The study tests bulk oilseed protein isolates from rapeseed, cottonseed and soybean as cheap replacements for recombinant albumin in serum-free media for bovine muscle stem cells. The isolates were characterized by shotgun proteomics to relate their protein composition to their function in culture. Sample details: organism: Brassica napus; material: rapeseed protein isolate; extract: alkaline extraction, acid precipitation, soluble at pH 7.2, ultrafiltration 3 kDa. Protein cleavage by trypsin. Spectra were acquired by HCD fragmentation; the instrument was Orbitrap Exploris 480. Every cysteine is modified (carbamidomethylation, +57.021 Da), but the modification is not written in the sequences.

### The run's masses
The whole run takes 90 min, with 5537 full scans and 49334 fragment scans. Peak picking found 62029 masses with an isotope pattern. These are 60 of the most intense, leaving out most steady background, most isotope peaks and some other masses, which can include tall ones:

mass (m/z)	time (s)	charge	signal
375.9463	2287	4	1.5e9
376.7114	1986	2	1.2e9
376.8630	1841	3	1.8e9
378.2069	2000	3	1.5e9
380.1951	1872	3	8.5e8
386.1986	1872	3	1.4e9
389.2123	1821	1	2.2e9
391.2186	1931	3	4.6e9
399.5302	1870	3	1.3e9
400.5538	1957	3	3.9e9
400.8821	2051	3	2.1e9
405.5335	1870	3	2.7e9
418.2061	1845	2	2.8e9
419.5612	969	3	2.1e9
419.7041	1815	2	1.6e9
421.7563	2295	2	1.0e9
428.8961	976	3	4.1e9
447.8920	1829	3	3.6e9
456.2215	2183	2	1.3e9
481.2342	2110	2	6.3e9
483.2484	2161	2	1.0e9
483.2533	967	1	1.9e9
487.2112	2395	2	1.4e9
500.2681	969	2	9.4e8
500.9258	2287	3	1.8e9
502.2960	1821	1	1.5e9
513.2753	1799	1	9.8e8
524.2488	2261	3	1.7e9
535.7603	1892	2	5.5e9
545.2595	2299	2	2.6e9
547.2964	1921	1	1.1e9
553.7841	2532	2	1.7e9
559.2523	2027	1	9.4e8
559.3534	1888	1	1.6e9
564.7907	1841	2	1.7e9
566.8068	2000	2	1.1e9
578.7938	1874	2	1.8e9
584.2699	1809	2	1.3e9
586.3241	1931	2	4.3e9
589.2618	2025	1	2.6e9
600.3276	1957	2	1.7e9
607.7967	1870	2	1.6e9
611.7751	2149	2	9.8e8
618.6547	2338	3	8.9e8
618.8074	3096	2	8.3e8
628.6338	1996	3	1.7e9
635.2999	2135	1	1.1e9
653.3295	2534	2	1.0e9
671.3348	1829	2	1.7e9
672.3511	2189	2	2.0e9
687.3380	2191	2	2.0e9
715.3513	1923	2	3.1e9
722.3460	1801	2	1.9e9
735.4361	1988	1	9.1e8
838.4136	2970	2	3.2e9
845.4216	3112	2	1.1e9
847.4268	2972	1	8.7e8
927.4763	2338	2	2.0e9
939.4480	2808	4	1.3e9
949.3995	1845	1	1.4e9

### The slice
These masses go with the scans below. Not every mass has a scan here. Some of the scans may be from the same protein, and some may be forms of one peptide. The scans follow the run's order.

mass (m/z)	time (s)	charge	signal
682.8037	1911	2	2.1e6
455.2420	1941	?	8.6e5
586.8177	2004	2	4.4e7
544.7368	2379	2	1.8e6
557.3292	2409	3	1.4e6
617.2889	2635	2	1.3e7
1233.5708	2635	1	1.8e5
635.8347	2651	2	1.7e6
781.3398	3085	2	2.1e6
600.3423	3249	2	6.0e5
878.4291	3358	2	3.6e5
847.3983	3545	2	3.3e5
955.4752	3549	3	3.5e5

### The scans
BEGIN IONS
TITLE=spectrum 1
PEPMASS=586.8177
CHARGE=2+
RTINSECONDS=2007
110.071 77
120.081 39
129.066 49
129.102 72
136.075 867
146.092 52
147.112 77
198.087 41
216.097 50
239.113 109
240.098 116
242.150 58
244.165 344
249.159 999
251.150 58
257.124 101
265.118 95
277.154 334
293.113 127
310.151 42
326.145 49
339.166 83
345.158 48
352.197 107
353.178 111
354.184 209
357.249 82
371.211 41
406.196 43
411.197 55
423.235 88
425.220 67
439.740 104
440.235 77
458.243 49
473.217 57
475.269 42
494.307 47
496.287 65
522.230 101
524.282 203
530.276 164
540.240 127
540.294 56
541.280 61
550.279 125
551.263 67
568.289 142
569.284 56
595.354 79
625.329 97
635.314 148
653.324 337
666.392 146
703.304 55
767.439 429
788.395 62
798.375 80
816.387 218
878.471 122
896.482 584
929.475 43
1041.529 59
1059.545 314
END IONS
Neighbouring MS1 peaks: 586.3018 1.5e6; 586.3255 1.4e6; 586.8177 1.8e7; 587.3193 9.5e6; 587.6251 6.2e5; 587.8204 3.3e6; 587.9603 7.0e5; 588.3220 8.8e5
Shortlist: no peptide assigned
A peptide near this m/z would explain some peaks: IYQTATHLPK/2 at m/z 586.33, with y1 (147.112) | y2 (244.165) | b2 (277.154) | y3 (357.249) | y4 (494.307) | y5 (595.354) | y6 (666.392) | y7 (767.439)

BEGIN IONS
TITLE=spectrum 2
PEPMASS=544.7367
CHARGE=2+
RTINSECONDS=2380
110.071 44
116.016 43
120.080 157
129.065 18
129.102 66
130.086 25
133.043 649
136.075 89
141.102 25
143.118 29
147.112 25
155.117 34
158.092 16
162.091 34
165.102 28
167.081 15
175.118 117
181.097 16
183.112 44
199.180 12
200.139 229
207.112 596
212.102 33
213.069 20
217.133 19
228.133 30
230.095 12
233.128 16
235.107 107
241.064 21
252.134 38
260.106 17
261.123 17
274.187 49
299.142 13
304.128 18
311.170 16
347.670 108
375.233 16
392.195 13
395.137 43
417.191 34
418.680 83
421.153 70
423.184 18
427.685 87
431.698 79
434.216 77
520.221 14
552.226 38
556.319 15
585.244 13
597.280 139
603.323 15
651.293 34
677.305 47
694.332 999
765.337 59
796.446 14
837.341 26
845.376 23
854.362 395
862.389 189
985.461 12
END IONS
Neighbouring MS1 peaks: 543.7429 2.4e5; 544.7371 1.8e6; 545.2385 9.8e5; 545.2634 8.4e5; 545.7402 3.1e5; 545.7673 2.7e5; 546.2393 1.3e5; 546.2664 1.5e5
Shortlist:
  SFCPYCVR (confidence 0.99)
Protein: BnaC04g32420D protein (BnaC04g32420D, A0A078HHH4)
Fragment ions: imm F (120.080) | imm C(cam) (133.043) | imm Y (136.075) | y1-NH3 (158.092) | y1 (175.118) | a2 (207.112) | internal-PY-CO (233.128) | b2 (235.107) | internal-CV (260.106) | internal-PY (261.123) | y2 (274.187) | y4++ (299.142) | y5++ (347.670) | b3 (395.137) | y3-NH3 (417.191) | internal-CPY (421.153) | y6++ (427.685) | y3 (434.216) | internal-PYCV (520.221) | y4 (597.280) | y5-NH3 (677.305) | y5 (694.332) | y6-NH3 (837.341) | y6 (854.362)

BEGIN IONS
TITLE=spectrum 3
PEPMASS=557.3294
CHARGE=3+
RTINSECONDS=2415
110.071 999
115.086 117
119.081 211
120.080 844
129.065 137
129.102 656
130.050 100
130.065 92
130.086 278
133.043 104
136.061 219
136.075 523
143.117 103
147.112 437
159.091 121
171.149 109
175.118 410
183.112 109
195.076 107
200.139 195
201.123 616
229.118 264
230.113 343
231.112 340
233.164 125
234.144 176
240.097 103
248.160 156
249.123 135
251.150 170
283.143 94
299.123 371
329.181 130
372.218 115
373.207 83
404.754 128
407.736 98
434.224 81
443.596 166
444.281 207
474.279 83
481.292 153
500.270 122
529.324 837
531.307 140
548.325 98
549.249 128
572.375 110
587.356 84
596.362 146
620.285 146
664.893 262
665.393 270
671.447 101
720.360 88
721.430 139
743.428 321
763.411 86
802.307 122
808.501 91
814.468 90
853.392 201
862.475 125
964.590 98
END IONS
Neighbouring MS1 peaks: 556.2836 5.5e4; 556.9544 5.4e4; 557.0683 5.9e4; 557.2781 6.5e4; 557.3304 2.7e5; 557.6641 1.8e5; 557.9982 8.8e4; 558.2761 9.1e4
Shortlist:
  DILHQVGVHVKPISK (confidence 0.99)
Protein: Jacalin-type lectin domain-containing protein (HID58_002894, A0ABQ8ENJ6)
Fragment ions: imm H (110.071) | y1-H2O (129.102) | y1-NH3 (130.086) | y1 (147.112) | a2 (201.123) | b2 (229.118) | y2 (234.144) | y7++ (404.754) | y12+++ (443.596) | y4 (444.281) | y13+++ (481.292) | b9++ (500.270) | y5 (572.375) | y11-H2O++ (587.356) | y11++ (596.362) | y12++ (664.893) | y12++ isotope (665.393) | y6 (671.447) | y13++ (721.430) | b7 (763.411) | y7 (808.501) | b8 (862.475) | y9 (964.590)

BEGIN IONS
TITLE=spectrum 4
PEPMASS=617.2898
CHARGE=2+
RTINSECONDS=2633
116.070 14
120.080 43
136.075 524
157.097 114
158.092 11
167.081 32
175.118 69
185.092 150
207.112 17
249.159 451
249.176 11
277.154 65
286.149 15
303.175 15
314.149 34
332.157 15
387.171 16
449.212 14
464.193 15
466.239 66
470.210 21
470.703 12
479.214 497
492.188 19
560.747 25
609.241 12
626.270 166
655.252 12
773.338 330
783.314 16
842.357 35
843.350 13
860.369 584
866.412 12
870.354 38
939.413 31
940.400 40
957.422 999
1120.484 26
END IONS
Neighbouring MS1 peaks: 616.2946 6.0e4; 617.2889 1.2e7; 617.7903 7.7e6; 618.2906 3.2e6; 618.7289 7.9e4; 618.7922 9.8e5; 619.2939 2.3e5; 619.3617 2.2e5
Shortlist:
  IYPSFCYQR (confidence 0.99)
Protein: Uncharacterized protein (HID58_010205, A0ABQ8DUS9)
Fragment ions: imm F (120.080) | imm Y (136.075) | internal-PS-CO (157.097) | y1-NH3 (158.092) | internal-PS-H2O (167.081) | y1 (175.118) | internal-PS (185.092) | a2 (249.159) | b2 (277.154) | y2-NH3 (286.149) | y2 (303.175) | internal-PSF-H2O (314.149) | internal-PSF (332.157) | y5++ (387.171) | y3-NH3 (449.212) | y3 (466.239) | y7-H2O++ (470.210) | y7-NH3++ (470.703) | y7++ (479.214) | internal-PSFC (492.188) | y8++ (560.747) | y4-NH3 (609.241) | y4 (626.270) | internal-PSFCY (655.252) | y5 (773.338) | internal-PSFCYQ (783.314) | y6-H2O (842.357) | y6-NH3 (843.350) | y6 (860.369) | y7-H2O (939.413) | y7-NH3 (940.400) | y7 (957.422) | y8 (1120.484)

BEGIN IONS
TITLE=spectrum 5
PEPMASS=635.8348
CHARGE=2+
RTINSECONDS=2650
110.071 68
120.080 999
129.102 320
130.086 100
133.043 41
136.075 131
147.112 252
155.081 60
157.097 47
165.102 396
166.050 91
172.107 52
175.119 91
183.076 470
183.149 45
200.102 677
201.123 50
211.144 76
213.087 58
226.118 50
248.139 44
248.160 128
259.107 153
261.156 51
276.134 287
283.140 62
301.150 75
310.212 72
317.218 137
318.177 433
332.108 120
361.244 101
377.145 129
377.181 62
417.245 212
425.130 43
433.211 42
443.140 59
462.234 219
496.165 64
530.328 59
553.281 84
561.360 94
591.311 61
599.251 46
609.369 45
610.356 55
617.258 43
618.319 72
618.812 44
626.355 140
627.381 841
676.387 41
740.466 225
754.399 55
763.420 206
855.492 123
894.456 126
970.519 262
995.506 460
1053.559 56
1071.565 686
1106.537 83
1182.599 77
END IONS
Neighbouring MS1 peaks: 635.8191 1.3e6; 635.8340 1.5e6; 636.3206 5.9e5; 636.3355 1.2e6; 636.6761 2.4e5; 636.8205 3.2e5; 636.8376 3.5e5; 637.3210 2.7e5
Shortlist:
  AQTDDLPLVGNK (confidence 0.99)
Protein: thioredoxin-dependent peroxiredoxin (DARMORV10_A03P37230.1, A0A816W2G9)
Fragment ions: y1-H2O (129.102) | y1-NH3 (130.086) | y1 (147.112) | internal-VG (157.097) | a2 (172.107) | b2-NH3 (183.076) | internal-LP-CO (183.149) | b2 (200.102) | internal-LP (211.144) | y2 (261.156) | b3-H2O (283.140) | b3 (301.150) | internal-PLV (310.212) | y3 (318.177) | internal-TDD (332.108) | y4 (417.245) | y5 (530.328) | y11-H2O++ (591.311) | y6-NH3 (610.356) | y6 (627.381) | y7 (740.466) | y8 (855.492) | y9 (970.519) | y10-H2O (1053.559) | y10 (1071.565) | b11-H2O (1106.537) | y11-NH3 (1182.599)
Looks chimeric with: FQTMSDSIITK/2 at m/z 635.82, with y2 (248.160) | b2 (276.134) | y3 (361.244) | b3 (377.181) | y5 (561.360) | y6 (676.387) | y7 (763.420) | y8 (894.456) | y9 (995.506)

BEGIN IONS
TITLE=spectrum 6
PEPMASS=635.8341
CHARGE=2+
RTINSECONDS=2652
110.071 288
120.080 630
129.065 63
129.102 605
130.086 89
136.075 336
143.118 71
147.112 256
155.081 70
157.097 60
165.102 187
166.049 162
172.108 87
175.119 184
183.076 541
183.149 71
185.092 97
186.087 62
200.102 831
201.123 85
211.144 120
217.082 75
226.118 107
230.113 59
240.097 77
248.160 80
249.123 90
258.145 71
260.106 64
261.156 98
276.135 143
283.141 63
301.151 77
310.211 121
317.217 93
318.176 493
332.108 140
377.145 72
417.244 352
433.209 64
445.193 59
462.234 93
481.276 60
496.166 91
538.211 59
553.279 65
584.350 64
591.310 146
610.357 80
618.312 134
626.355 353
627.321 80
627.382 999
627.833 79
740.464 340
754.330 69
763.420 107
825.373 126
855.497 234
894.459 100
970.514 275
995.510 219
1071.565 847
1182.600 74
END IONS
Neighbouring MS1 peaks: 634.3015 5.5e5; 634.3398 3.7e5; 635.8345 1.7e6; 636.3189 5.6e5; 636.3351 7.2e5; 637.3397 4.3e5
Same precursor as scan 5 and at about the same time. The peaks in common include scan 5's y2, y3, y4, y6, y7, y8, y9 and y10.
Shortlist:
  AQTDDLPLVGNK (confidence 0.99)
Protein: thioredoxin-dependent peroxiredoxin (DARMORV10_A03P37230.1, A0A816W2G9)
Fragment ions: y1-H2O (129.102) | y1-NH3 (130.086) | y1 (147.112) | internal-VG (157.097) | a2 (172.108) | b2-NH3 (183.076) | internal-LP-CO (183.149) | b2 (200.102) | internal-LP (211.144) | internal-TD (217.082) | internal-QT (230.113) | y2 (261.156) | b3-H2O (283.141) | b3 (301.151) | internal-PLV (310.211) | y3 (318.176) | internal-TDD (332.108) | y4 (417.244) | internal-TDDL (445.193) | internal-PLVGN (481.276) | y11-H2O++ (591.310) | y6-NH3 (610.357) | parent-NH3++ (627.321) | y6 (627.382) | y7 (740.464) | y8 (855.497) | y9 (970.514) | y10 (1071.565) | y11-NH3 (1182.600)

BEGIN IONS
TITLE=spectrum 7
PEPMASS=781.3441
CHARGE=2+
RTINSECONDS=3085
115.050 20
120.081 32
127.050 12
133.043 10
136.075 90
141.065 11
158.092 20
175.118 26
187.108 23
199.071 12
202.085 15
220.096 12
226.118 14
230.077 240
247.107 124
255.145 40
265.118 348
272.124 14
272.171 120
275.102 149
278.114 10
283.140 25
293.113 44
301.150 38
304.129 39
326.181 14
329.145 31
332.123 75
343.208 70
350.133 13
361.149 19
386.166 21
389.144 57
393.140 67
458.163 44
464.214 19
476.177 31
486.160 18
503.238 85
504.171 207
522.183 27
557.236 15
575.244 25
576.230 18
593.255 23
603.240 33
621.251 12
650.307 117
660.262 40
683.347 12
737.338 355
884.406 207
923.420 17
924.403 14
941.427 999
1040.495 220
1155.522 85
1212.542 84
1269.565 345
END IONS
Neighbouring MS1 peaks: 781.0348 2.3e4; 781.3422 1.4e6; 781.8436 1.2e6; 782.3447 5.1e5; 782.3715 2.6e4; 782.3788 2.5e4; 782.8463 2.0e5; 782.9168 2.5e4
Shortlist:
  EYGGDVGFSFCAPR (confidence 0.90)
Protein: Uncharacterized protein (HID58_010205, A0ABQ8DUS9)
Fragment ions: internal-GG (115.050) | imm F (120.081) | imm C(cam) (133.043) | imm Y (136.075) | y1-NH3 (158.092) | y1 (175.118) | internal-GGD (230.077) | y2-NH3 (255.145) | a2 (265.118) | internal-GDV (272.124) | y2 (272.171) | b2-H2O (275.102) | internal-YGG (278.114) | b2 (293.113) | y3-NH3 (326.181) | internal-GGDV (329.145) | b3-H2O (332.123) | y3 (343.208) | b3 (350.133) | b4-H2O (389.144) | internal-YGGD (393.140) | y4 (503.238) | b5-H2O (504.171) | b5 (522.183) | a6 (593.255) | b6-H2O (603.240) | b6 (621.251) | y5 (650.307) | b7-H2O (660.262) | y6 (737.338) | y7 (884.406) | y8-H2O (923.420) | y8-NH3 (924.403) | y8 (941.427) | y9 (1040.495) | y10 (1155.522) | y11 (1212.542) | y12 (1269.565)

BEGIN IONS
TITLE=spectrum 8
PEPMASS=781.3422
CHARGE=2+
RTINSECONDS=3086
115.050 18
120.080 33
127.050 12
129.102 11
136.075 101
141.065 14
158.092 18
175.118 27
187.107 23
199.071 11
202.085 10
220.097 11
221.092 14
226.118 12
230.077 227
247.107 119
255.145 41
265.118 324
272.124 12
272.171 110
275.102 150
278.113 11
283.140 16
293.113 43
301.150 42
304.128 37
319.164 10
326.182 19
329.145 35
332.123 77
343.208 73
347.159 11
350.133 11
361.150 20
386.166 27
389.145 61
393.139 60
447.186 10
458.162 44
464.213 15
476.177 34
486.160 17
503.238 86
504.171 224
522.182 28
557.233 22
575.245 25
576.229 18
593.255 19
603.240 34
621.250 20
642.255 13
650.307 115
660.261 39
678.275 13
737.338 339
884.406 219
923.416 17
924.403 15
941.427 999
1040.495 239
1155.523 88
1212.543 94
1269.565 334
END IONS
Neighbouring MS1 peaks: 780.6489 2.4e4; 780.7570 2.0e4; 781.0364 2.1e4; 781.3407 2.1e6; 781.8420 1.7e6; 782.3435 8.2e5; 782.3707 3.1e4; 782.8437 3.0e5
The same precursor as scan 7 and at about the same time. Shared peaks include that scan's y5, y6, y7, y8, y9, y10, y11 and y12.
Shortlist:
  EYGGDVGFSFCAPR (confidence 0.99)
Protein: Uncharacterized protein (HID58_010205, A0ABQ8DUS9)
Fragment ions: internal-GG (115.050) | imm F (120.080) | imm Y (136.075) | y1-NH3 (158.092) | y1 (175.118) | internal-YG (221.092) | internal-GGD (230.077) | y2-NH3 (255.145) | a2 (265.118) | internal-GDV (272.124) | y2 (272.171) | b2-H2O (275.102) | internal-YGG (278.113) | b2 (293.113) | y3-NH3 (326.182) | internal-GGDV (329.145) | b3-H2O (332.123) | y3 (343.208) | b3 (350.133) | b4-H2O (389.145) | internal-YGGD (393.139) | y4 (503.238) | b5-H2O (504.171) | b5 (522.182) | a6 (593.255) | b6-H2O (603.240) | b6 (621.250) | y5 (650.307) | b7-H2O (660.261) | b7 (678.275) | y6 (737.338) | y7 (884.406) | y8-H2O (923.416) | y8-NH3 (924.403) | y8 (941.427) | y9 (1040.495) | y10 (1155.523) | y11 (1212.543) | y12 (1269.565)

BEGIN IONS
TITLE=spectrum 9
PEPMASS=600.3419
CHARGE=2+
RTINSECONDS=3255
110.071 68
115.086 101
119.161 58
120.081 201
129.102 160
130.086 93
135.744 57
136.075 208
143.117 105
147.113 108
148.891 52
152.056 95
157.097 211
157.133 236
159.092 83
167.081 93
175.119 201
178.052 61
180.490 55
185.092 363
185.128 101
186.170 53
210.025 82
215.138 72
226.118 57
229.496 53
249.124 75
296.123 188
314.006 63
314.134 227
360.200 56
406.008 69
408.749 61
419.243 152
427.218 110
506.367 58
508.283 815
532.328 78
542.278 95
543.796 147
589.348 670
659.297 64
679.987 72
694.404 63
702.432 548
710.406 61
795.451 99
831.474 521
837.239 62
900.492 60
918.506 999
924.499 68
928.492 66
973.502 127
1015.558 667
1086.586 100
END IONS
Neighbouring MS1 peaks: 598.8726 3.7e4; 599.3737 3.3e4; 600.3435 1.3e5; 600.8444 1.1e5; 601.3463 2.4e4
Shortlist:
  IAPSELGILMR (confidence 0.99)
Protein: EF-hand domain-containing protein (HID58_021408, A0ABQ8CWA5)
Fragment ions: internal-PS-CO (157.097) | a2 (157.133) | internal-PS-H2O (167.081) | y1 (175.119) | internal-PS (185.092) | b2 (185.128) | internal-PSE-H2O (296.123) | internal-PSE (314.134) | y3 (419.243) | internal-PSEL (427.218) | y9++ (508.283) | y4 (532.328) | y10++ (543.796) | y5 (589.348) | y6 (702.432) | y7 (831.474) | y8-H2O (900.492) | y8 (918.506) | y9 (1015.558) | y10 (1086.586)

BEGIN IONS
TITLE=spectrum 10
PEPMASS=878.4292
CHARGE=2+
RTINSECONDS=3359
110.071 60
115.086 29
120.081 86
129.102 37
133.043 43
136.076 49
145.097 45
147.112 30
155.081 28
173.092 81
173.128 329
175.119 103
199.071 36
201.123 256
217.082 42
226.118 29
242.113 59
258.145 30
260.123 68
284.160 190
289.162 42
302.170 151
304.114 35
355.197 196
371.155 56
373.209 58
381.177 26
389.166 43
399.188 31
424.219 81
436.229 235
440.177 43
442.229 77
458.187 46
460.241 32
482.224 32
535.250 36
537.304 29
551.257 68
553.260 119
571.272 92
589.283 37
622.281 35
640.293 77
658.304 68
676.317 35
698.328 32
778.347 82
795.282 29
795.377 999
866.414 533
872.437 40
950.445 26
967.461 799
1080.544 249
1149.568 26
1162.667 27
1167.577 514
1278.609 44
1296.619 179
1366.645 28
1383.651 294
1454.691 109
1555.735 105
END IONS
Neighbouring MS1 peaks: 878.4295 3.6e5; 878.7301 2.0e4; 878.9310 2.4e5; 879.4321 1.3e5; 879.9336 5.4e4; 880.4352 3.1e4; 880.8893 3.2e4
Shortlist:
  SITASESLTAPFDFNR (confidence 0.99)
Protein: EF-hand domain-containing protein (HID58_021408, A0ABQ8CWA5)
Fragment ions: imm F (120.081) | internal-TA-CO (145.097) | internal-TA-H2O (155.081) | internal-TA (173.092) | a2 (173.128) | y1 (175.119) | internal-SE-H2O (199.071) | b2 (201.123) | internal-SE (217.082) | internal-TAS-H2O (242.113) | internal-TAS (260.123) | b3-H2O (284.160) | y2 (289.162) | b3 (302.170) | internal-SES (304.114) | b4-H2O (355.197) | b4 (373.209) | internal-TASE (389.166) | y3 (436.229) | b5-H2O (442.229) | b5 (460.241) | y4 (551.257) | b6-H2O (571.272) | b6 (589.283) | b7-H2O (658.304) | b7 (676.317) | y5 (698.328) | y6-NH3 (778.347) | y6 (795.377) | y7 (866.414) | b9-H2O (872.437) | y8 (967.461) | y9 (1080.544) | y10-H2O (1149.568) | y10 (1167.577) | y11-H2O (1278.609) | y11 (1296.619) | y12 (1383.651) | y13 (1454.691) | y14 (1555.735)

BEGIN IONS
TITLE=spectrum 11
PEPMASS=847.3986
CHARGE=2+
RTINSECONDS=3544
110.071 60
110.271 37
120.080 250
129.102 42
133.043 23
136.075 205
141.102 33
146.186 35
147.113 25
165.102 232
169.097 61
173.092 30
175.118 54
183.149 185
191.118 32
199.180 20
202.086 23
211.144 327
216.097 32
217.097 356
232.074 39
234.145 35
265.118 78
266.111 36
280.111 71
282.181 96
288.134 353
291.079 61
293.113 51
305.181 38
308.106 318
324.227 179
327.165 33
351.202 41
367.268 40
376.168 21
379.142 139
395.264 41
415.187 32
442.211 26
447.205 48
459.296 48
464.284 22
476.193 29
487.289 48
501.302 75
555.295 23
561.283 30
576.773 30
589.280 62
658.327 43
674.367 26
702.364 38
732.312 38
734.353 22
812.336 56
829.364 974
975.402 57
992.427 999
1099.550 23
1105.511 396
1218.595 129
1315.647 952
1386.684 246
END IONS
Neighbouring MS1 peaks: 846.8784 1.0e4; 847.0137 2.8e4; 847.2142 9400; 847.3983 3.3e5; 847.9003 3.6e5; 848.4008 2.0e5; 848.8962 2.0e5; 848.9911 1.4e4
Shortlist:
  FCAPLIYPSFCYR (confidence 0.99)
Protein: Uncharacterized protein (HID58_010205, A0ABQ8DUS9)
Fragment ions: imm F (120.080) | imm C(cam) (133.043) | imm Y (136.075) | internal-AP-CO (141.102) | internal-AP (169.097) | y1 (175.118) | internal-PL-CO (183.149) | internal-PL (211.144) | internal-CA (232.074) | a2 (280.111) | internal-APL (282.181) | b2 (308.106) | internal-PLI (324.227) | b3 (379.142) | internal-APLI (395.264) | y6++ (415.187) | internal-CAPL (442.211) | b4 (476.193) | internal-PLIY (487.289) | a5 (561.283) | b5 (589.280) | y10++ (658.327) | a6 (674.367) | b6 (702.364) | y5 (732.312) | y6-NH3 (812.336) | y6 (829.364) | y7-NH3 (975.402) | y7 (992.427) | y8 (1105.511) | y9 (1218.595) | y10 (1315.647) | y11 (1386.684)

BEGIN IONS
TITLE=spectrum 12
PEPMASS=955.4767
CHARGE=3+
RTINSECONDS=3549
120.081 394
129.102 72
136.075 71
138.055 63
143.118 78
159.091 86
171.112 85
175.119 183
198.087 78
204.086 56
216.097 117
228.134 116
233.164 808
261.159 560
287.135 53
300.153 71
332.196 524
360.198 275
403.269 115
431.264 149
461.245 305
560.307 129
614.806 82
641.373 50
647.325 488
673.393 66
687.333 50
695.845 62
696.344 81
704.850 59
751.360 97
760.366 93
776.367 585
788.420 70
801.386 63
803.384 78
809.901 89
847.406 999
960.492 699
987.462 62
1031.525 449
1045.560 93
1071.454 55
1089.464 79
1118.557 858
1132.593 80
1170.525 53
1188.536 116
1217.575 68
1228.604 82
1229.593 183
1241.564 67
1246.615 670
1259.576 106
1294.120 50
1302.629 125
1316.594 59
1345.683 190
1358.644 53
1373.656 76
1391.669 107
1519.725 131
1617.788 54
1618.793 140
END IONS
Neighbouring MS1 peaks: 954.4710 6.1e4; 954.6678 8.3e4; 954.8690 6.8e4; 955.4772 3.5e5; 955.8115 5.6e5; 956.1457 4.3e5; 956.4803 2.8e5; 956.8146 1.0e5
Shortlist:
  FIAVELDKESDGSQVQSALAEWTGQR (confidence 0.99)
Protein: BnaC04g32420D protein (BnaC04g32420D, A0A078HHH4)
Fragment ions: imm F (120.081) | internal-AV-CO (143.118) | imm W (159.091) | internal-AV (171.112) | y1 (175.119) | internal-SQ-H2O (198.087) | internal-SQ (216.097) | internal-QV (228.134) | a2 (233.164) | b2 (261.159) | internal-QSA (287.135) | internal-AVE (300.153) | b3 (332.196) | y3 (360.198) | a4 (403.269) | b4 (431.264) | y4 (461.245) | b5 (560.307) | y11-H2O++ (614.806) | y5 (647.325) | b6 (673.393) | b13-H2O++ (687.333) | b13++ (696.344) | b14-H2O++ (751.360) | b14++ (760.366) | y6 (776.367) | b7 (788.420) | b15-NH3++ (801.386) | b15++ (809.901) | y7 (847.406) | y8 (960.492) | y9 (1031.525) | b9 (1045.560) | y10 (1118.557) | b10 (1132.593) | y22++ (1217.575) | y11-H2O (1228.604) | b11-H2O (1229.593) | y11 (1246.615) | y24-NH3++ (1294.120) | y24++ (1302.629) | y12 (1345.683) | b13-H2O (1373.656) | b13 (1391.669) | b14 (1519.725) | y15 (1617.788) | b15 (1618.793)

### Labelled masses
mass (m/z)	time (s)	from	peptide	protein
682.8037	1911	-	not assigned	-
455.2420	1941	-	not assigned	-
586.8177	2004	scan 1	not assigned	-
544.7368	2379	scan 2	SFCPYCVR	BnaC04g32420D protein (A0A078HHH4)
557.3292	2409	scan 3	DILHQVGVHVKPISK	Jacalin-type lectin domain-containing protein (A0ABQ8ENJ6)
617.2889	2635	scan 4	IYPSFCYQR	Uncharacterized protein (A0ABQ8DUS9)
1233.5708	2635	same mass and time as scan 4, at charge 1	IYPSFCYQR	Uncharacterized protein (A0ABQ8DUS9)
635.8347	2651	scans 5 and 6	AQTDDLPLVGNK	thioredoxin-dependent peroxiredoxin (A0A816W2G9)
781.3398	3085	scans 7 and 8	EYGGDVGFSFCAPR	Uncharacterized protein (A0ABQ8DUS9)
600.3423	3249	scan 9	IAPSELGILMR	EF-hand domain-containing protein (A0ABQ8CWA5)
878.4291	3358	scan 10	SITASESLTAPFDFNR	EF-hand domain-containing protein (A0ABQ8CWA5)
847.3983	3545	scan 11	FCAPLIYPSFCYR	Uncharacterized protein (A0ABQ8DUS9)
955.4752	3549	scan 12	FIAVELDKESDGSQVQSALAEWTGQR	BnaC04g32420D protein (A0A078HHH4)

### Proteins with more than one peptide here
- Scans 2 and 12: 2 peptides of BnaC04g32420D protein (BnaC04g32420D, A0A078HHH4). These scans cover residues 21-28 and 40-65 of its 111 residues.
- Scans 4, 7, 8 and 11: 3 peptides of Uncharacterized protein (HID58_010205, A0ABQ8DUS9). These scans cover residues 1004-1016 and 1052-1074 of its 1105 residues.
- Scans 9 and 10: 2 peptides of EF-hand domain-containing protein (HID58_021408, A0ABQ8CWA5). These scans cover residues 29-39 and 52-67 of its 2114 residues.